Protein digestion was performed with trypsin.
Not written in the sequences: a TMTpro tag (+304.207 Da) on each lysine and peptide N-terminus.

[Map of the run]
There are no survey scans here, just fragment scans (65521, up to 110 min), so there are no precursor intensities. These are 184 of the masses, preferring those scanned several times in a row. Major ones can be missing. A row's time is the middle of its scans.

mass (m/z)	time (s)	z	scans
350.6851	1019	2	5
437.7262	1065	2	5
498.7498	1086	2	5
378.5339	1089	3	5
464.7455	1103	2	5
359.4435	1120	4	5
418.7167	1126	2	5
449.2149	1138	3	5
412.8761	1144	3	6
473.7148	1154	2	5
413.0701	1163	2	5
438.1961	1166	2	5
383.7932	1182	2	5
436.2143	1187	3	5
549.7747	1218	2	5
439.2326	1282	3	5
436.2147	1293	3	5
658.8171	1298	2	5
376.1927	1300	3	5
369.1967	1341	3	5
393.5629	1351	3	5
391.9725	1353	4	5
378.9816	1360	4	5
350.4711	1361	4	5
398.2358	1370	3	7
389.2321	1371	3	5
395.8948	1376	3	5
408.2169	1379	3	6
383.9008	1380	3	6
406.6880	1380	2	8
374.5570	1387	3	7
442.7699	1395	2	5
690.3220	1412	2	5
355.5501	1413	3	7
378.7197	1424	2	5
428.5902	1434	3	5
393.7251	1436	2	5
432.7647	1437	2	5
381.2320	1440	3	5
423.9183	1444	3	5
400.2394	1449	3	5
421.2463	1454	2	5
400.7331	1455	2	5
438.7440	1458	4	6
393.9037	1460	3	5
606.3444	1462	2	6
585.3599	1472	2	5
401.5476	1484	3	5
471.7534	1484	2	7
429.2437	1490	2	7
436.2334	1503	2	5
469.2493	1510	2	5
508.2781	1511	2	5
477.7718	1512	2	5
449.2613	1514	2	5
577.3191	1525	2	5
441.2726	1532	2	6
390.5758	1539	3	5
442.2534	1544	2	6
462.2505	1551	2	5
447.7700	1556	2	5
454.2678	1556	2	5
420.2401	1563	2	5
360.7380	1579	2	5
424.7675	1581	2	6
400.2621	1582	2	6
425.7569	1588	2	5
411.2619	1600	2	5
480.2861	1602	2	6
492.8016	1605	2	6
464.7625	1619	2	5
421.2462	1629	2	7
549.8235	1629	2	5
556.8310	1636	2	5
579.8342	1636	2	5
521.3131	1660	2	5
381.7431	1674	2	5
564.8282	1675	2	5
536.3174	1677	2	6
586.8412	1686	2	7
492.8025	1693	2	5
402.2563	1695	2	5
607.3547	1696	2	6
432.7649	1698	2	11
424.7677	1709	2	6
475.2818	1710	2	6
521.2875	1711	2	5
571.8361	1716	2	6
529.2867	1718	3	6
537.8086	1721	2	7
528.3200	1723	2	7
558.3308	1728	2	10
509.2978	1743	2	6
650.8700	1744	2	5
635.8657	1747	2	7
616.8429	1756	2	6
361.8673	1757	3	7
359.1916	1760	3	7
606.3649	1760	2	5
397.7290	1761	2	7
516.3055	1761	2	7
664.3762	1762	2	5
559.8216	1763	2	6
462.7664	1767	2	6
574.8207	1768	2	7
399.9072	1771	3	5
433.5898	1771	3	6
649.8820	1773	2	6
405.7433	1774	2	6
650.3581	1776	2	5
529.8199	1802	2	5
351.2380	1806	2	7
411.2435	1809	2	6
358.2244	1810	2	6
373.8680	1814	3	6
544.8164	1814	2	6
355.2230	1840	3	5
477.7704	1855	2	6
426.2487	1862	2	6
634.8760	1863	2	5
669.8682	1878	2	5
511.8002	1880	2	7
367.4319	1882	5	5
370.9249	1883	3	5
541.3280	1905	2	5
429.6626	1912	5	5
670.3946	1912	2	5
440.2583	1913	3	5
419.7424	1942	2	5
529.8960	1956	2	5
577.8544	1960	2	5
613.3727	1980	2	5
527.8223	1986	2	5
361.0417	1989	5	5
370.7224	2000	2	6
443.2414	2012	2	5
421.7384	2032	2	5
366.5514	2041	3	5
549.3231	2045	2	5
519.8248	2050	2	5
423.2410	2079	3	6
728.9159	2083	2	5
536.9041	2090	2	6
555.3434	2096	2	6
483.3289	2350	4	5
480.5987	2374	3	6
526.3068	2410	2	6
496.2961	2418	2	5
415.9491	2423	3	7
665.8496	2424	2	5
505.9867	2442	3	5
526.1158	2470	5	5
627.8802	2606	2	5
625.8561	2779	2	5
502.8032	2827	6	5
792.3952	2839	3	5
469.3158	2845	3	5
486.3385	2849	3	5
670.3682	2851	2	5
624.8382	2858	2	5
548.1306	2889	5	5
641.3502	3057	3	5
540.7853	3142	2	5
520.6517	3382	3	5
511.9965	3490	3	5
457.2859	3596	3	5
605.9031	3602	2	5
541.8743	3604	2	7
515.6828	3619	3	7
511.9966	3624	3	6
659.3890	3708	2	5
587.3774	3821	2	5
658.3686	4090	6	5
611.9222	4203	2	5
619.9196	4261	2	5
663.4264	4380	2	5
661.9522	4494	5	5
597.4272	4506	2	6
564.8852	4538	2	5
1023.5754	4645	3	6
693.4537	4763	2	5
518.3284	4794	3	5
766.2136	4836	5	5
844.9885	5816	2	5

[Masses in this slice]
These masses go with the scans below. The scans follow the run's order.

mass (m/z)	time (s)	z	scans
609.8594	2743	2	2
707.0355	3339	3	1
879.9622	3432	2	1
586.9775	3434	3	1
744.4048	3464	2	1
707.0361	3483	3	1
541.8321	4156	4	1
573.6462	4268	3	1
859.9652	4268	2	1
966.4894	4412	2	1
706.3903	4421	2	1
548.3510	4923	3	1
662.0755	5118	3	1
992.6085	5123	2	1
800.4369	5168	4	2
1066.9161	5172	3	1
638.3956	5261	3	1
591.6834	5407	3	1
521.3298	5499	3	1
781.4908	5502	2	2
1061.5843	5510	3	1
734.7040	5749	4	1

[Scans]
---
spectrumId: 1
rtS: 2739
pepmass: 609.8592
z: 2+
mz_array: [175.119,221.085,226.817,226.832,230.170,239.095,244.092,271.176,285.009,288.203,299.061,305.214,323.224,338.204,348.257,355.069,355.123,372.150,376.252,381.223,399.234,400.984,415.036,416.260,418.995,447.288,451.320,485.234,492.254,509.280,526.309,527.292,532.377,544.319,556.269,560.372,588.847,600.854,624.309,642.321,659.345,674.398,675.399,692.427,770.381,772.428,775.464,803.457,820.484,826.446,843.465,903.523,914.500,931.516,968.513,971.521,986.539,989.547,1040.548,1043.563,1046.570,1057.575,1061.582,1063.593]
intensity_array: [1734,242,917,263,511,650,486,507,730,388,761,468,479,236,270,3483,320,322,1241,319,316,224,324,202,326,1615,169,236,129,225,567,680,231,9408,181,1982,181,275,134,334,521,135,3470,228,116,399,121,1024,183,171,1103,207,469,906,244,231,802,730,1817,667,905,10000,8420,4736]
Candidates:
1. AAIDQQLR (99%)
Explained peaks:
544.319  y(4)
675.399  b(4)
560.372  b(3)
175.119  y(1)
447.288  b(2)
376.252  b(1)
843.465  y(7)
803.457  b(5)
931.516  b(6)
527.292  y(4)-NH3
526.309  y(4)-H2O
659.345  y(5)
271.176  y(2)-NH3
305.214  cleaved tag
772.428  y(6)
288.203  y(2)
642.321  y(5)-NH3
372.150  int DQQ
399.234  y(3)-NH3
600.854  precursor-H2O²⁺
348.257  a(1)
485.234  int IDQQ
532.377  a(3)
903.523  a(6)
416.260  y(3)
826.446  y(7)-NH3
775.464  a(5)

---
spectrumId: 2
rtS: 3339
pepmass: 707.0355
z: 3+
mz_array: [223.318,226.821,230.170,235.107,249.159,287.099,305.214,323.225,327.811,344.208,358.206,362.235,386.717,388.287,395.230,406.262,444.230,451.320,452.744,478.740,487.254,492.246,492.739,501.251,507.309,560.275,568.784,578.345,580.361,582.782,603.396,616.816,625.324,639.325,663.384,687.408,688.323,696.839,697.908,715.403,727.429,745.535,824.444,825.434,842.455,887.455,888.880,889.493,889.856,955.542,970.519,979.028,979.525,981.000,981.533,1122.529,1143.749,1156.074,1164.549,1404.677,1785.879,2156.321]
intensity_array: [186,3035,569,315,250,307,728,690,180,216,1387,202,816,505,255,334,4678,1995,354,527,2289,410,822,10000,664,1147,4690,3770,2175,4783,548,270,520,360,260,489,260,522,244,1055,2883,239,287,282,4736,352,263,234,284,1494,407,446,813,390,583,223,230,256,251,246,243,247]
Candidates:
1. TTAHGDNYIN(+0.98)FEK (99%)
Explained peaks:
501.251  b(7)²⁺
582.782  b(8)²⁺
842.455  y(4)
444.230  b(6)²⁺
578.345  b(3)
727.429  y(3)
580.361  y(2)
451.320  y(1)
955.542  y(5)
358.206  b(4)²⁺
715.403  b(4)
492.739  b(7)-NH3²⁺
386.717  b(5)²⁺
305.214  cleaved tag
507.309  b(2)
696.839  b(10)²⁺
687.408  a(4)
492.246  b(7)-H2O²⁺
639.325  b(9)²⁺
887.455  b(6)
406.262  b(1)
287.099  int GDN
824.444  y(4)-H2O
825.434  y(4)-NH3
688.323  b(10)-NH3²⁺
1164.549  b(8)

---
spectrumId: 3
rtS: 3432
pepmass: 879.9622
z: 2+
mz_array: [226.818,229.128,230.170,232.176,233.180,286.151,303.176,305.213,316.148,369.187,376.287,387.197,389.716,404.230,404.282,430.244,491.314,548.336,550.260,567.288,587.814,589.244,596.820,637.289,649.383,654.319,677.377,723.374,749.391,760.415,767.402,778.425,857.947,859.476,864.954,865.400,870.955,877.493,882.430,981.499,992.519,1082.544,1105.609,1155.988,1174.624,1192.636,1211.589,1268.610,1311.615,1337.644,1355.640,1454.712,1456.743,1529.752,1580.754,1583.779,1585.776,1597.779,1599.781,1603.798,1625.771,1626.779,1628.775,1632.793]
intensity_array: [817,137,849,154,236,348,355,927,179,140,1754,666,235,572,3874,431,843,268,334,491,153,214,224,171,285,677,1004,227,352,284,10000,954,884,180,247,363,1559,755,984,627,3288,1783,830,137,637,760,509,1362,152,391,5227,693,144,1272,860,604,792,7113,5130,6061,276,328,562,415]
Candidates:
1. VSGETVDLSYTGAR (99%)
Explained peaks:
767.402  y(7)
1355.640  y(13)
404.282  b(1)
992.519  b(7)
1082.544  y(10)
376.287  a(1)
870.955  precursor-H2O²⁺
1268.610  y(12)
677.377  b(4)
882.430  y(8)
778.425  b(5)
305.213  cleaved tag
491.314  b(2)
1105.609  b(8)
1192.636  b(9)
877.493  b(6)
654.319  y(6)
387.197  y(4)-NH3
1174.624  b(9)-H2O
981.499  y(9)
1211.589  y(11)
567.288  y(5)
865.400  y(8)-NH3
303.176  y(3)
749.391  y(7)-H2O
286.151  y(3)-NH3
550.260  y(5)-NH3
649.383  a(4)
760.415  b(5)-H2O
548.336  b(3)
859.476  b(6)-H2O
316.148  int TVD
637.289  y(6)-NH3
1456.743  b(11)
229.128  y(2)-NH3

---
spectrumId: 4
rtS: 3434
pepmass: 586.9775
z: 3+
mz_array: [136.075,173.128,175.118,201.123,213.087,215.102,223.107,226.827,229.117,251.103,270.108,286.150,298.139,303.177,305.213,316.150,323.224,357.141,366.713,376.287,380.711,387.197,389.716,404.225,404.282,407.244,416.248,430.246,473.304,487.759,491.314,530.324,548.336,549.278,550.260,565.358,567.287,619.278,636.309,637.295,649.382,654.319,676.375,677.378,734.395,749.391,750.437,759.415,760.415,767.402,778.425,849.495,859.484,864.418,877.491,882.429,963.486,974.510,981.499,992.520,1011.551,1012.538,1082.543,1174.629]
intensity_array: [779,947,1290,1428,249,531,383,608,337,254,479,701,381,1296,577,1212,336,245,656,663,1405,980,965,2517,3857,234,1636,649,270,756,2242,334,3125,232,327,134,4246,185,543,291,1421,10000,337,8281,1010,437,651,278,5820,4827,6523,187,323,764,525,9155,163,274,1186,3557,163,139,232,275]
Same neutral mass as scan 3, in a different charge state and at about the same time. Recurring here: scan 3's b(7), y(3), y(5), y(6), y(7), y(8), y(9) and y(10).
Candidates:
1. VSGETVDLSYTGAR (99%)
Explained peaks:
654.319  y(6)
882.429  y(8)
677.378  b(4)
778.425  b(5)
760.415  b(5)-H2O
767.402  y(7)
567.287  y(5)
404.282  b(1)
992.520  b(7)
548.336  b(3)
404.225  y(4)
491.314  b(2)
201.123  int TV
649.382  a(4)
303.177  y(3)
175.118  y(1)
316.150  int TVD
981.499  y(9)
387.197  y(4)-NH3
173.128  int TV-CO
136.075  immonium Y
864.418  y(8)-H2O
286.150  y(3)-NH3
376.287  a(1)
305.213  cleaved tag
636.309  y(6)-H2O
215.102  int VD
877.491  b(6)
749.391  y(7)-H2O
223.107  int SY-CO
298.139  int TVD-H2O
229.117  int DL
530.324  b(3)-H2O
550.260  y(5)-NH3
859.484  b(6)-H2O
637.295  y(6)-NH3
1174.629  b(9)-H2O
974.510  b(7)-H2O
473.304  b(2)-H2O
251.103  int SY
1082.543  y(10)
549.278  y(5)-H2O
849.495  a(6)
963.486  y(9)-H2O

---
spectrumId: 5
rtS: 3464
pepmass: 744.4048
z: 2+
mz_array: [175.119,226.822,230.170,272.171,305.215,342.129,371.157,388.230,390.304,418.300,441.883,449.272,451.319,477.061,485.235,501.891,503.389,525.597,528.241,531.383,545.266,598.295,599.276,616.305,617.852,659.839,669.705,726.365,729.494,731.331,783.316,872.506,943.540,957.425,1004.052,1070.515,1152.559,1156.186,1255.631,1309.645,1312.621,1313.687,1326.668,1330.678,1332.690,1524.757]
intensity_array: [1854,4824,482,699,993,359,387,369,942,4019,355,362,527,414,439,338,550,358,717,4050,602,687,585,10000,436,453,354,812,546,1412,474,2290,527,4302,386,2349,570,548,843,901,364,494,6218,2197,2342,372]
Candidates:
1. LLPEDAPSADR (99%)
Explained peaks:
616.305  y(6)
957.425  y(9)
531.383  b(2)
418.300  b(1)
1070.515  y(10)
872.506  b(5)
175.119  y(1)
731.331  y(7)
305.215  cleaved tag
390.304  a(1)
528.241  y(5)-NH3
598.295  y(6)-H2O
545.266  y(5)
599.276  y(6)-NH3
503.389  a(2)
943.540  b(6)
1313.687  b(10)
371.157  int DAPS
342.129  int PED

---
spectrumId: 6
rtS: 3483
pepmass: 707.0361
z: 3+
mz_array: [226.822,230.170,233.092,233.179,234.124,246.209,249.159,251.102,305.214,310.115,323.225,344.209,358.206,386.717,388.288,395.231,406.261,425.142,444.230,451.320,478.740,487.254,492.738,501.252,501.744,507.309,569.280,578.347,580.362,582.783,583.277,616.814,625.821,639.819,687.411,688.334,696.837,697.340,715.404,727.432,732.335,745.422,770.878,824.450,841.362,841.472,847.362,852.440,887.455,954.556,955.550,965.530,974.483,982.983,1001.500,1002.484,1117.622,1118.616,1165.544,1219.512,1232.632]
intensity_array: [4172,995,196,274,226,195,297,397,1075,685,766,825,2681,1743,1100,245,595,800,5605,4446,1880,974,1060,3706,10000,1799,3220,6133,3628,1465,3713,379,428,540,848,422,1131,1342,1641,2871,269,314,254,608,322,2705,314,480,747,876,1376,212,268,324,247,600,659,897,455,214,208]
The same precursor as scan 2, but 2 min later. A modification may sit on another residue here, which would move the fragments between the two sites. The peaks in common include that scan's b(4)²⁺, b(5)²⁺, b(6), b(6)²⁺, b(10)²⁺, y(1), y(2) and y(3).
Candidates:
1. TTAHGDN(+0.98)YINFEK (99%)
Explained peaks:
501.744  b(7)²⁺
578.347  b(3)
444.230  b(6)²⁺
451.320  y(1)
583.277  b(8)²⁺
580.362  y(2)
727.432  y(3)
841.472  y(4)
358.206  b(4)²⁺
507.309  b(2)
386.717  b(5)²⁺
715.404  b(4)
697.340  b(10)²⁺ M+1
696.837  b(10)²⁺
305.214  cleaved tag
492.738  b(7)-H2O²⁺
954.556  y(5)
687.411  a(4)
425.142  int HGDN(+0.98)
887.455  b(6)
310.115  int HGD
1117.622  y(6)
824.450  y(4)-NH3
1002.484  b(7)
406.261  b(1)
639.819  b(9)²⁺
1165.544  b(8)
974.483  a(7)

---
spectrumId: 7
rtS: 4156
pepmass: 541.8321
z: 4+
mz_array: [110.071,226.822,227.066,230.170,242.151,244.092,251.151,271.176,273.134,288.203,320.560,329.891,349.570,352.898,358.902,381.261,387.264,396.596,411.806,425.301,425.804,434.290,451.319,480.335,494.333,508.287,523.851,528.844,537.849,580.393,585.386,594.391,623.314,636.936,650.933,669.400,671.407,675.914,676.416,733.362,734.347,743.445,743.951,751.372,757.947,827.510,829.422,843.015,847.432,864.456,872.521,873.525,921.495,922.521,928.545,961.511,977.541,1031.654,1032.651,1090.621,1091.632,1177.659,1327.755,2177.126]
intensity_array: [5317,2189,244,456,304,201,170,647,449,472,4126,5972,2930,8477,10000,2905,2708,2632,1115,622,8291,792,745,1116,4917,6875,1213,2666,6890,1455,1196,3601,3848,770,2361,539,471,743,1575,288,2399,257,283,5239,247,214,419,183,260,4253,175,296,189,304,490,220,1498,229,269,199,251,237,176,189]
Candidates:
1. KLHSLLLQDGYLR (99%)
Explained peaks:
358.902  b(4)³⁺
425.804  b(2)²⁺
537.849  b(4)²⁺
508.287  y(4)
329.891  b(3)³⁺
110.071  immonium H
751.372  y(6)
494.333  b(3)²⁺
864.456  y(7)
623.314  y(5)
594.391  b(5)²⁺
528.844  b(4)-H2O²⁺
396.596  b(5)³⁺
734.347  y(6)-NH3
650.933  b(6)²⁺
977.541  y(8)
585.386  b(5)-H2O²⁺
434.290  b(6)³⁺
271.176  y(2)-NH3
288.203  y(2)
242.151  int LQ
733.362  y(6)-H2O
847.432  y(7)-NH3
1091.632  y(9) M+1
1177.659  y(10)
244.092  int QD
1090.621  y(9)
251.151  int LH

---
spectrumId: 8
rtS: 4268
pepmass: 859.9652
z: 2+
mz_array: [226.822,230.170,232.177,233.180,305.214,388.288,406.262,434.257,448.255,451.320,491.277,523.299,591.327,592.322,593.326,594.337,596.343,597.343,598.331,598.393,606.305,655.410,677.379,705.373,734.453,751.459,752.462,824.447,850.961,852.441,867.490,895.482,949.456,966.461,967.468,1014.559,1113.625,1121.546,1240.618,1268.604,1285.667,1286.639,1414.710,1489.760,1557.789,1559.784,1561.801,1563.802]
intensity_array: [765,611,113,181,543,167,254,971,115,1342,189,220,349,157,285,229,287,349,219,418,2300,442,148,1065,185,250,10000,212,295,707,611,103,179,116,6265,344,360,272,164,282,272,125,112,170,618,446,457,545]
Candidates:
1. EGDVFDPGFK (99%)
Explained peaks:
752.462  y(4)
967.468  b(6)
606.305  b(3)
451.320  y(1)
705.373  b(4)
434.257  b(1)
852.441  b(5)
867.490  y(5)
305.214  cleaved tag
655.410  y(3)
598.393  y(2)
1113.625  y(7)
1014.559  y(6)
850.961  precursor-H2O²⁺
1268.604  b(9)
1121.546  b(8)
1285.667  y(9)
406.262  a(1)
824.447  a(5)
491.277  b(2)
734.453  y(4)-H2O
949.456  b(6)-H2O
1240.618  a(9)
677.379  a(4)

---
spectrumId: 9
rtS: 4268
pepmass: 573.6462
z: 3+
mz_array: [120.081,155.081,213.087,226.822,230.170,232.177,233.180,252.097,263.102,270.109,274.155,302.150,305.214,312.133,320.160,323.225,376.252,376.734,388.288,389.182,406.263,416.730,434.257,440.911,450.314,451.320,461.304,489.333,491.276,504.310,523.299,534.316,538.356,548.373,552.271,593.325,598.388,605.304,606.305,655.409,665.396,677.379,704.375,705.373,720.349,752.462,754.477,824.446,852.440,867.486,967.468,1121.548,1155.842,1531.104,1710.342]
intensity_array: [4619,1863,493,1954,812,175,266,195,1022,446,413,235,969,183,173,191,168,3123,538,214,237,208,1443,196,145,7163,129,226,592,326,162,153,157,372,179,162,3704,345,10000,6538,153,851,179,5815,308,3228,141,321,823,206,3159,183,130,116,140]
The same neutral mass as scan 8, in a different charge state and at about the same time. Recurring here: that scan's b(5), b(6), b(8), y(1), y(2), y(3), y(4) and y(5).
Candidates:
1. EGDVFDPGFK (99%)
Explained peaks:
606.305  b(3)
451.320  y(1)
655.409  y(3)
705.373  b(4)
120.081  immonium F
598.388  y(2)
752.462  y(4)
967.468  b(6)
376.734  y(4)²⁺
155.081  int PG
434.257  b(1)
263.102  int FD
305.214  cleaved tag
677.379  a(4)
852.440  b(5)
491.276  b(2)
213.087  int DP
270.109  int DPG
824.446  a(5)
406.263  a(1)
302.150  int PGF
867.486  y(5)
1121.548  b(8)

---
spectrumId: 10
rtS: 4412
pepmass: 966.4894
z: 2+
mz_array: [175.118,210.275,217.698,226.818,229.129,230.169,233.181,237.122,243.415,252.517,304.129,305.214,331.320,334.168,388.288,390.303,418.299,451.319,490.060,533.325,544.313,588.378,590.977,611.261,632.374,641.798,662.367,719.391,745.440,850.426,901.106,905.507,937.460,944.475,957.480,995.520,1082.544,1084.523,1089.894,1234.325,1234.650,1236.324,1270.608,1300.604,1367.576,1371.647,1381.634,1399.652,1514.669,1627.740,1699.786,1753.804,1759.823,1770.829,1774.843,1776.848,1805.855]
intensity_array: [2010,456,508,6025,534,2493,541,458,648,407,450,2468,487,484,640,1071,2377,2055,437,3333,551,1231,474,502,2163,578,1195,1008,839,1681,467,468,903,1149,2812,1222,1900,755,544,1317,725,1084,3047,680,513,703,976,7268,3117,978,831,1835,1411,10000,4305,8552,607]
Candidates:
1. LDEGMSFSEATTLAR (99%)
Explained peaks:
1399.652  y(13)
533.325  b(2)
1514.669  y(14)
1270.608  y(12)
957.480  precursor-H2O²⁺
305.214  cleaved tag
418.299  b(1)
632.374  y(6)
175.118  y(1)
1082.544  y(10)
850.426  b(5)
995.520  y(9)
662.367  b(3)
390.303  a(1)
719.391  b(4)
1381.634  y(13)-H2O
937.460  b(6)
1084.523  b(7)
1371.647  b(10)
1300.604  b(9)
544.313  y(5)-NH3
229.129  y(2)-NH3

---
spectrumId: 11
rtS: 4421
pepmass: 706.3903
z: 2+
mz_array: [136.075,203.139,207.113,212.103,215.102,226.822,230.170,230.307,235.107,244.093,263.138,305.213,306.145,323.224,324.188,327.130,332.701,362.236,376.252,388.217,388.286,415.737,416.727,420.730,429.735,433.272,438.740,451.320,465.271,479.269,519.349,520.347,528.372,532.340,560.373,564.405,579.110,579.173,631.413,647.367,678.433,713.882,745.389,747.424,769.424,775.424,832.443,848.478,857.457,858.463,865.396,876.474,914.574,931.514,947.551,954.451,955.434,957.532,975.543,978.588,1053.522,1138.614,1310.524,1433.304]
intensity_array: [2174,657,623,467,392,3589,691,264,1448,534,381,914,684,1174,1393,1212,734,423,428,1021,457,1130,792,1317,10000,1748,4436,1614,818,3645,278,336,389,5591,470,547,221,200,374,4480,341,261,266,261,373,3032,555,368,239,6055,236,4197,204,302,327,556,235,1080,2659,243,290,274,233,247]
Candidates:
1. GAVDQTVYAAL (99%)
Explained peaks:
858.463  b(6)-H2O
532.340  b(3)
647.367  b(4)
876.474  b(6)
775.424  b(5)
975.543  b(7)
136.075  immonium Y
433.272  b(2)
235.107  int YA
957.532  b(7)-H2O
305.213  cleaved tag
306.145  int YAA
203.139  y(2)
207.113  int YA-CO
244.093  int DQ
362.236  b(1)
215.102  int VD
263.138  int VY
848.478  a(6)
947.551  a(7)
1138.614  b(8)

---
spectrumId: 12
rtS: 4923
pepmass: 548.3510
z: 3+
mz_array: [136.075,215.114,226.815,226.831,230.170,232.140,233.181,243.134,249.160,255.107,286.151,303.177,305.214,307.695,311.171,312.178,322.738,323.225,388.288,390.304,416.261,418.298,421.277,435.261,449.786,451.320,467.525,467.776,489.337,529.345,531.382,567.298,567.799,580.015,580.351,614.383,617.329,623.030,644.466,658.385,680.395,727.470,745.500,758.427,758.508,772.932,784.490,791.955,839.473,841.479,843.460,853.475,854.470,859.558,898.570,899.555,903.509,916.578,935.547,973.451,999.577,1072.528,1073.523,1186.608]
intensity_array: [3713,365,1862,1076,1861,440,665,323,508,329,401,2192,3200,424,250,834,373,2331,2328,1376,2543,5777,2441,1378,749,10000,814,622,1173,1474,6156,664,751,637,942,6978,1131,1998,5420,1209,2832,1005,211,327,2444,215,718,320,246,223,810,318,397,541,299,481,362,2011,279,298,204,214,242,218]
Candidates:
1. ILLNTGLYK (80%)
2. ILINTGLYK (20%)
Explained peaks (best match):
451.320  y(1)
614.383  y(2)
531.382  b(2)
418.298  b(1)
644.466  b(3)
136.075  immonium Y
305.214  cleaved tag
758.508  b(4)
916.578  b(6)
390.304  a(1)
727.470  y(3)
784.490  y(4)
859.558  b(5)
899.555  b(6)-NH3
307.695  y(2)²⁺
898.570  b(6)-H2O
999.577  y(6)

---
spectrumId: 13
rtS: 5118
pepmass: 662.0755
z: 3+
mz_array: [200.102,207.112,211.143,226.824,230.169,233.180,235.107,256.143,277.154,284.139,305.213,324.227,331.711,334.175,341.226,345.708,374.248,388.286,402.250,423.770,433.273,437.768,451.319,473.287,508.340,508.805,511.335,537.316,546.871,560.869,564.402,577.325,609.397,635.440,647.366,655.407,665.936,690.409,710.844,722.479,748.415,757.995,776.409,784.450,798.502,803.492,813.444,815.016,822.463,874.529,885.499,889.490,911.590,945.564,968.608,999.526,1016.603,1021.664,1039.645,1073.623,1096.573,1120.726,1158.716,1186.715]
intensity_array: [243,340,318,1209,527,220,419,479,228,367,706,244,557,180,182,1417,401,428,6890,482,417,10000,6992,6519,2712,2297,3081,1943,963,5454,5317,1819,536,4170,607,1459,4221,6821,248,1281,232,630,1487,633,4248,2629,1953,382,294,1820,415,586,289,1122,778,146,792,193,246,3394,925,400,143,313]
Candidates:
1. QSGILAAAGIYALK (99%)
Explained peaks:
451.319  y(1)
690.409  b(4)
564.402  y(2)
798.502  y(4)
635.440  y(3)
1073.623  b(9)
803.492  b(5)
874.529  b(6)
577.325  b(3)
945.564  b(7)
1016.603  b(8)
968.608  y(6)
305.213  cleaved tag
433.273  b(1)
1186.715  b(10)
911.590  y(5)
1039.645  y(7)
200.102  int AAG
334.175  int GIY
1158.716  a(10)
Probably mixed in: KAVNVPLLANMTEFGK [z=4] - y(2) 508.340, y(3) 655.407, y(4) 784.450, y(5) 885.499, b(4) 1021.664, b(5) 1120.726

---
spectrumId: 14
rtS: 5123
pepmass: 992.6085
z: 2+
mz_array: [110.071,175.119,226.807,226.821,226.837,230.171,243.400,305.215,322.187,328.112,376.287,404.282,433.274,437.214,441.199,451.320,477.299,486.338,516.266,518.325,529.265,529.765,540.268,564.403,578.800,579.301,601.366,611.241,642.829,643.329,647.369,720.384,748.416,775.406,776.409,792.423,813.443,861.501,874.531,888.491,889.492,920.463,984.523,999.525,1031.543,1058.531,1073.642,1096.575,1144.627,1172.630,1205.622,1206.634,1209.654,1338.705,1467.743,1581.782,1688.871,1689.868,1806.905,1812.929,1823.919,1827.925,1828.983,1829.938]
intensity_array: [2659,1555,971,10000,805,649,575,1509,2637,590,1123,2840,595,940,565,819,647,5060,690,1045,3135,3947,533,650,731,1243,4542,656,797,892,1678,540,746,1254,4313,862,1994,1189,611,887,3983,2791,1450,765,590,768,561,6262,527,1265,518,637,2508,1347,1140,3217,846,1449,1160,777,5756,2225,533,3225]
Same neutral mass as scan 13, at another charge and at about the same time. Recurring here: that scan's b(1), b(6), y(1) and y(2).
Candidates:
1. QSGILAAAGIYALK (90%)
Explained peaks:
305.215  cleaved tag
451.320  y(1)
564.403  y(2)
874.531  b(6)
433.274  b(1)
Probably mixed in: VNEELPWPDDLVVR [z=2] - y(1) 175.119, y(4) 486.338, b(2) 518.325, y(5) 601.366, b(3) 647.369, b(4) 776.409, y(7) 813.443, b(5) 889.492, y(8) 999.525, y(9) 1096.575, b(7) 1172.630, y(10) 1209.654, y(11) 1338.705, y(12) 1467.743, y(13) 1581.782

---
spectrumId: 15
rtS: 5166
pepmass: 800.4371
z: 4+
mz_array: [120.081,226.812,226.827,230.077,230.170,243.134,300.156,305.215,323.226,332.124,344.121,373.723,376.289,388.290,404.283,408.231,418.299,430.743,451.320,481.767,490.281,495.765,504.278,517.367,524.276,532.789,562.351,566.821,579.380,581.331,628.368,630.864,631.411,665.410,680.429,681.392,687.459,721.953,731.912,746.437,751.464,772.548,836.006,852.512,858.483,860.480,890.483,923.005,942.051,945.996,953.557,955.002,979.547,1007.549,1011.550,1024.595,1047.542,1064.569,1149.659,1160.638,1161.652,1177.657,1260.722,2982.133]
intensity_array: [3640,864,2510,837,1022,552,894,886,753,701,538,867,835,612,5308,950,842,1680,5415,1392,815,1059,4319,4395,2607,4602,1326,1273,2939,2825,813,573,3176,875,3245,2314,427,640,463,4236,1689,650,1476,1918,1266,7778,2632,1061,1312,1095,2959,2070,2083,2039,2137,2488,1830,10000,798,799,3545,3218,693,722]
Candidates:
1. VINDNFGIIEGLM(+15.99)TTVHATTATQK (99%)
Explained peaks:
1064.569  b(7)
860.480  b(5)
451.320  y(1)
404.283  b(1)
517.367  b(2)
746.437  b(4)
120.081  immonium F
1161.652  y(8)
680.429  y(3)
1177.657  b(8)
631.411  b(3)
953.557  y(6)
579.380  y(2)
581.331  y(8)²⁺
890.483  y(14)²⁺
1024.595  y(7)
681.392  y(10)²⁺
1011.550  y(16)²⁺
979.547  y(16)-CH4SO²⁺
955.002  y(15)²⁺
1007.549  b(6)
852.512  y(5)
1047.542  b(7)-NH3
751.464  y(4)
562.351  y(2)-NH3
858.483  y(14)-CH4SO²⁺
945.996  y(15)-H2O²⁺
923.005  y(15)-CH4SO²⁺
300.156  int IEG
305.215  cleaved tag
230.077  int ND
376.289  a(1)
1160.638  b(8)-NH3
1149.659  a(8)
1260.722  y(9)
630.864  y(9)²⁺
243.134  int IE
344.121  int NDN
731.912  y(11)²⁺

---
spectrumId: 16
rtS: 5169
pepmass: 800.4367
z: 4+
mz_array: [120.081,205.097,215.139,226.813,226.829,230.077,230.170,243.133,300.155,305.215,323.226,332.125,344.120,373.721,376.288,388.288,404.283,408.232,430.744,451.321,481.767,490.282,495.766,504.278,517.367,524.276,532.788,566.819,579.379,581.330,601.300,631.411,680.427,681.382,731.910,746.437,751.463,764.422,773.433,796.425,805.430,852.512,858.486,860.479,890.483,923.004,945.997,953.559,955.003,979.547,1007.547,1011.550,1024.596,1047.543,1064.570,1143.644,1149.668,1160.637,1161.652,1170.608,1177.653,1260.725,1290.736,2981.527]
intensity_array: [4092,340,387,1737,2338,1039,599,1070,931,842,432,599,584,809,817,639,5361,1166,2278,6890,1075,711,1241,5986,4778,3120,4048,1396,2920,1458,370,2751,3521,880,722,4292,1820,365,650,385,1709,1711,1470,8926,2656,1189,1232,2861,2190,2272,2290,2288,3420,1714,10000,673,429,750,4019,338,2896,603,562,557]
The same precursor as scan 15 and at about the same time. Recurring here: that scan's y(8), y(8)²⁺, y(9), y(10)²⁺, y(11)²⁺, y(14)²⁺, y(15)²⁺ and y(16)²⁺.
Candidates:
1. VINDNFGIIEGLM(+15.99)TTVHATTATQK (99%)
Explained peaks:
1064.570  b(7)
860.479  b(5)
451.321  y(1)
404.283  b(1)
517.367  b(2)
746.437  b(4)
120.081  immonium F
1161.652  y(8)
680.427  y(3)
1024.596  y(7)
579.379  y(2)
1177.653  b(8)
953.559  y(6)
631.411  b(3)
890.483  y(14)²⁺
1007.547  b(6)
1011.550  y(16)²⁺
979.547  a(6)
955.003  y(15)²⁺
751.463  y(4)
1047.543  b(7)-NH3
852.512  y(5)
805.430  y(12)²⁺
858.486  y(14)-CH4SO²⁺
581.330  y(8)²⁺
945.997  y(15)-H2O²⁺
923.004  y(15)-CH4SO²⁺
243.133  int IE
230.077  int ND
300.155  int IEG
681.382  y(10)²⁺
305.215  cleaved tag
376.288  a(1)
1160.637  b(8)-NH3
731.910  y(11)²⁺
1143.644  y(8)-H2O
773.433  y(12)-CH4SO²⁺
1260.725  y(9)
344.120  int NDN
1290.736  b(9)
215.139  int IE-CO
796.425  y(12)-H2O²⁺
205.097  int FG

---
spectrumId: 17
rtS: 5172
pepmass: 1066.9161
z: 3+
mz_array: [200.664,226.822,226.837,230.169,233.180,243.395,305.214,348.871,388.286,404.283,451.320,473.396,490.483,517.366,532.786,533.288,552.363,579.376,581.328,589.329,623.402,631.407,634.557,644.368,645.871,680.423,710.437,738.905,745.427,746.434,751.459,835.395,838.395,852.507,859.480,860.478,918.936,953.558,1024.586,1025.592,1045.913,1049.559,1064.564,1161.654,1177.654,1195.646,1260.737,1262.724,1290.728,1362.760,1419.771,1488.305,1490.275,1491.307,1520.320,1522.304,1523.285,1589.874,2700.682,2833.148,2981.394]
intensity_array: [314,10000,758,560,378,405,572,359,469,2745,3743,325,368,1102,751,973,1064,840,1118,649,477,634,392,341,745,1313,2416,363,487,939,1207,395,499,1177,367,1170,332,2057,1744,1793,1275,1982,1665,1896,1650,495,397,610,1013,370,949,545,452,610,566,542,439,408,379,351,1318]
The same neutral mass as scan 15, in a different charge state and at about the same time. Shared peaks include scan 15's y(3), y(4), y(5), y(6), y(7), y(8), y(8)²⁺ and y(9).
Candidates:
1. VINDNFGIIEGLM(+15.99)TTVHATTATQK (99%)
Explained peaks:
451.320  y(1)
404.283  b(1)
953.558  y(6)
1161.654  y(8)
1025.592  y(7) M+1
1024.586  y(7)
1064.564  b(7)
1177.654  b(8)
680.423  y(3)
751.459  y(4)
852.507  y(5)
860.478  b(5)
581.328  y(8)²⁺
517.366  b(2)
1290.728  b(9)
1419.771  b(10)
746.434  b(4)
579.376  y(2)
631.407  b(3)
305.214  cleaved tag
1589.874  b(12)
1260.737  y(9)

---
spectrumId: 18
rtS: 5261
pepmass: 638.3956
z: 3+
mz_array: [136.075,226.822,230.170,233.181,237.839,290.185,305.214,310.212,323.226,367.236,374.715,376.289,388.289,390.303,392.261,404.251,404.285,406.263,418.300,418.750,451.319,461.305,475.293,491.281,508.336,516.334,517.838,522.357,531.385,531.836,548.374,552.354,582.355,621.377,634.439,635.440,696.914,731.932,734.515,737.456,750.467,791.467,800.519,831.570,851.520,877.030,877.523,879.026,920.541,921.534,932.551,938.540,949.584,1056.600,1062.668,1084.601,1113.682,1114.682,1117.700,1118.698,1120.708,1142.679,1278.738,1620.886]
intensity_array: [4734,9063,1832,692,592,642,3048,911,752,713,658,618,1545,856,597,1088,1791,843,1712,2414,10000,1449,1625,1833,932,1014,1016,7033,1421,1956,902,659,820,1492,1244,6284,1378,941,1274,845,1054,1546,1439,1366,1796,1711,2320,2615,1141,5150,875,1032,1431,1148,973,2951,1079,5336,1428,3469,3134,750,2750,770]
Candidates:
1. RFVELLTDLAK (99%)
Explained peaks:
451.319  y(1)
522.357  y(2)
635.440  y(3)
305.214  cleaved tag
1278.738  b(8)
418.750  b(4)²⁺
531.836  b(6)²⁺
851.520  y(5)
475.293  b(5)²⁺
949.584  b(5)
750.467  y(4)
1062.668  b(6)
731.932  b(10)²⁺
932.551  b(5)-NH3
582.355  b(7)²⁺

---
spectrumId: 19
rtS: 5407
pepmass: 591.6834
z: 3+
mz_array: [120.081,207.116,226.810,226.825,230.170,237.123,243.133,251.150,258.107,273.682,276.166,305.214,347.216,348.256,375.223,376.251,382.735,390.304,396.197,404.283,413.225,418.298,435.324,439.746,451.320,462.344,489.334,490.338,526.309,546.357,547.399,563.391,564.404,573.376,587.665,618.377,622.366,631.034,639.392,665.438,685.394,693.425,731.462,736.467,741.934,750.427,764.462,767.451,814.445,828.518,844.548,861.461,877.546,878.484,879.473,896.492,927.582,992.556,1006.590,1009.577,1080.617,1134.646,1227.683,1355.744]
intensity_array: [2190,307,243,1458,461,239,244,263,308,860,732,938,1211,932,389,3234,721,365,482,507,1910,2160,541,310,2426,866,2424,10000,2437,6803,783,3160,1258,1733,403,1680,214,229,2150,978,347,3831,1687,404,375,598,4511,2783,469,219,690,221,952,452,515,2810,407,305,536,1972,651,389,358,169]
Candidates:
1. LQFALEQLLHTR (99%)
Explained peaks:
546.357  b(2)
764.462  b(4)
693.425  b(3)
896.492  y(7)
767.451  y(6)
526.309  y(4)
120.081  immonium F
418.298  b(1)
639.392  y(5)
1009.577  y(8)
413.225  y(3)
877.546  b(5)
305.214  cleaved tag
276.166  y(2)
1080.617  y(9)
750.427  y(6)-NH3
1006.590  b(6)
879.473  y(7)-NH3
396.197  y(3)-NH3
878.484  y(7)-H2O
736.467  a(4)
1134.646  b(7)
375.223  y(6)-H2O²⁺
390.304  a(1)
1227.683  y(10)
439.746  y(7)-H2O²⁺
258.107  int EQ
207.116  y(3)²⁺
992.556  y(8)-NH3
251.150  int LH
243.133  int LE
622.366  y(5)-NH3
1355.744  y(11)
Probably mixed in: VVDLLTYTIK [z=3] - y(1) 451.320, y(2) 564.404, b(3) 618.377, b(4) 731.462, y(4) 828.518, b(5) 844.548

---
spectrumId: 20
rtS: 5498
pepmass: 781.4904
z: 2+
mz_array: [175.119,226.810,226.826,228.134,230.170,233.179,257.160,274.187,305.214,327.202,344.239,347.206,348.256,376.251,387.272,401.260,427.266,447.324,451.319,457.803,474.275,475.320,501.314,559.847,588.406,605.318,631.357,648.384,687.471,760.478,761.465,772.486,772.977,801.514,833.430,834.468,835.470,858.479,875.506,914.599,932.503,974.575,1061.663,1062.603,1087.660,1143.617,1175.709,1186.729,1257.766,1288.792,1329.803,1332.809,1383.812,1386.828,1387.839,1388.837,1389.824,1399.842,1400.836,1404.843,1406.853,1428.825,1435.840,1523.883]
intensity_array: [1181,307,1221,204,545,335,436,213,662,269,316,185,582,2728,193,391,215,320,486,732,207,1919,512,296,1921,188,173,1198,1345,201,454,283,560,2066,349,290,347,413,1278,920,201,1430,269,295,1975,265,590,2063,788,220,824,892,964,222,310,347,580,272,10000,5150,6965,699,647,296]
Candidates:
1. AVLVNIFGGIVR (99%)
Explained peaks:
376.251  b(1)
801.514  b(5)
1186.729  y(11)
1087.660  y(10)
588.406  b(3)
475.320  b(2)
974.575  y(9)
687.471  b(4)
875.506  y(8)
648.384  y(6)
175.119  y(1)
914.599  b(6)
305.214  cleaved tag
1175.709  b(9)
348.256  a(1)
772.977  precursor-NH3²⁺
501.314  y(5)
761.465  y(7)
257.160  y(2)-NH3
858.479  y(8)-NH3
447.324  a(2)
772.486  precursor-H2O²⁺
327.202  int LVN
1061.663  b(7)
1288.792  b(10)
427.266  y(4)-NH3
274.187  y(2)
228.134  int NI
387.272  y(3)
631.357  y(6)-NH3

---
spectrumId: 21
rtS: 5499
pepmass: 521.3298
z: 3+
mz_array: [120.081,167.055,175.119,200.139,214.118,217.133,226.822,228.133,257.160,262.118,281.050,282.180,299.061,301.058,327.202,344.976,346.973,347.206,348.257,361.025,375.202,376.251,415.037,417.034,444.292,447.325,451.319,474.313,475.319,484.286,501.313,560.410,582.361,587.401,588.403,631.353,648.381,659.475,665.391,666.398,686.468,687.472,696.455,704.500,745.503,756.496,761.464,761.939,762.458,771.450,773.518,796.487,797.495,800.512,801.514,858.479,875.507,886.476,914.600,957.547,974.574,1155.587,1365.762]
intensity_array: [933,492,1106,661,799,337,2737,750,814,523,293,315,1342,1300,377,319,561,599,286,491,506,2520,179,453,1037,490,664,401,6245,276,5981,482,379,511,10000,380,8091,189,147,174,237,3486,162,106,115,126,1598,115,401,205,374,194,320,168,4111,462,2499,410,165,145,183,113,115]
Same neutral mass as scan 20, in a different charge state and at about the same time. Shared peaks include that scan's b(5), b(6), y(1), y(5), y(6), y(7), y(8) and y(9).
Candidates:
1. AVLVNIFGGIVR (99%)
Explained peaks:
588.403  b(3)
648.381  y(6)
475.319  b(2)
501.313  y(5)
801.514  b(5)
687.472  b(4)
376.251  b(1)
875.507  y(8)
761.464  y(7)
175.119  y(1)
444.292  y(4)
120.081  immonium F
257.160  y(2)-NH3
214.118  int VN
228.133  int NI
200.139  int NI-CO
262.118  int FGG
375.202  int NIF
447.325  a(2)
560.410  a(3)
858.479  y(8)-NH3
631.353  y(6)-NH3
327.202  int LVN
773.518  a(5)
348.257  a(1)
484.286  y(5)-NH3
659.475  a(4)
974.574  y(9)
914.600  b(6)
957.547  y(9)-NH3

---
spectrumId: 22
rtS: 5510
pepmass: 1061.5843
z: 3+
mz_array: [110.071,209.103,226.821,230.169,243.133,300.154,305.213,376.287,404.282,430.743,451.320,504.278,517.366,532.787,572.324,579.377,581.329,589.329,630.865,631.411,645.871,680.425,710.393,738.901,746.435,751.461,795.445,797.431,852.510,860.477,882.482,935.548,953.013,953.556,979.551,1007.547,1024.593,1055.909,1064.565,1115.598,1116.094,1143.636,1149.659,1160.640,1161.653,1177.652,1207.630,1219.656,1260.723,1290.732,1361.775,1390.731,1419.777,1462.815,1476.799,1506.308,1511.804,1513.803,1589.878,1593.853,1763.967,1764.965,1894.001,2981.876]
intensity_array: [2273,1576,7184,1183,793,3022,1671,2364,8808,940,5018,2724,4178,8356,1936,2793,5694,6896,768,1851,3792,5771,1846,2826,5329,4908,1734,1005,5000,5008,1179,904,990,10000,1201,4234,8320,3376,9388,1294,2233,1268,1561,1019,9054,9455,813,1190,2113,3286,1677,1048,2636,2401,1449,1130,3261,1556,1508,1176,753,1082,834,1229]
Against scan 16, the neutral mass is about 15.99 Da lighter. Shared peaks include that scan's y(3), y(4), y(5), y(6), y(7), y(8), y(8)²⁺ and y(9). Shifted by that mass, divided by the ion's charge: that scan's y(12)²⁺ to 797.431, y(14)²⁺ to 882.482.
Candidates:
1. VINDNFGIIEGLMTTVHATTATQK (99%)
Explained peaks:
953.556  y(6)
1177.652  b(8)
1064.565  b(7)
1161.653  y(8)
404.282  b(1)
1024.593  y(7)
680.425  y(3)
581.329  y(8)²⁺
746.435  b(4)
451.320  y(1)
860.477  b(5)
852.510  y(5)
751.461  y(4)
1007.547  b(6)
517.366  b(2)
1055.909  precursor-NH3³⁺
1290.732  b(9)
300.154  int IEG
579.377  y(2)
1419.777  b(10)
1462.815  y(11)
376.287  a(1)
110.071  immonium H
1116.094  b(18)²⁺ M+1
1260.723  y(9)
572.324  y(8)-H2O²⁺
631.411  b(3)
1361.775  y(10)
305.213  cleaved tag
209.103  int HA
1149.659  a(8)
1589.878  b(12)
1476.799  b(11)
1115.598  b(18)²⁺
1143.636  y(8)-H2O
979.551  a(6)
882.482  y(14)²⁺
1593.853  y(12)
1764.965  y(14) M+1
797.431  y(12)²⁺
935.548  y(6)-H2O
1207.630  b(20)-H2O²⁺
243.133  int IE
630.865  y(9)²⁺
1763.967  y(14)

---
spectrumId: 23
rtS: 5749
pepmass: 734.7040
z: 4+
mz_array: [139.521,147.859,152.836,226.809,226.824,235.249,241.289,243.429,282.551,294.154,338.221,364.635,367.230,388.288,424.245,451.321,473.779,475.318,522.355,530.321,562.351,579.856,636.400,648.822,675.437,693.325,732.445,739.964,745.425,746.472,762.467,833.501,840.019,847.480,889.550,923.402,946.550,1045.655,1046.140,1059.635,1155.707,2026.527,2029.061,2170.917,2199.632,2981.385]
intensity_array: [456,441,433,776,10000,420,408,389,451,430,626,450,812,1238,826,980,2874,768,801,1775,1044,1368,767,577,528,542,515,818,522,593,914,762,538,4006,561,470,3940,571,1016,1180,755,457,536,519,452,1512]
Candidates:
1. VASIGDVIVVSIKEALPNAK (99%)
Explained peaks:
847.480  b(6)
946.550  b(7)
1059.635  b(8)
562.351  b(3)
451.321  y(1)
762.467  int SIKE
739.964  y(8)²⁺
367.230  y(4)²⁺
522.355  y(2)
475.318  b(2)
636.400  y(3)
746.472  int IKEA
889.550  y(11)²⁺
840.019  y(10)²⁺
675.437  b(4)

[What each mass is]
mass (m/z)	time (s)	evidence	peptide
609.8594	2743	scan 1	AAIDQQLR
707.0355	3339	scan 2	TTAHGDNYIN(+0.98)FEK
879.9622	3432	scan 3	VSGETVDLSYTGAR
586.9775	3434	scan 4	VSGETVDLSYTGAR
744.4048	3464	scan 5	LLPEDAPSADR
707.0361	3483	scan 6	TTAHGDN(+0.98)YINFEK
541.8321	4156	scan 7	KLHSLLLQDGYLR
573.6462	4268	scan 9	EGDVFDPGFK
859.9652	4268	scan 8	EGDVFDPGFK
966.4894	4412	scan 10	LDEGMSFSEATTLAR
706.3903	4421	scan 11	GAVDQTVYAAL
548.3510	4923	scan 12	ILLNTGLYK (I or L uncertain)
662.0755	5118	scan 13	QSGILAAAGIYALK
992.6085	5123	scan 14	QSGILAAAGIYALK
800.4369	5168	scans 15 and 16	VINDNFGIIEGLM(+15.99)TTVHATTATQK
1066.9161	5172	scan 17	VINDNFGIIEGLM(+15.99)TTVHATTATQK
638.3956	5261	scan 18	RFVELLTDLAK
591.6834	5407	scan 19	LQFALEQLLHTR
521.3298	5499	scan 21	AVLVNIFGGIVR
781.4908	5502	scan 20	AVLVNIFGGIVR
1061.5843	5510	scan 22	VINDNFGIIEGLMTTVHATTATQK
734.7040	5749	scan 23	VASIGDVIVVSIKEALPNAK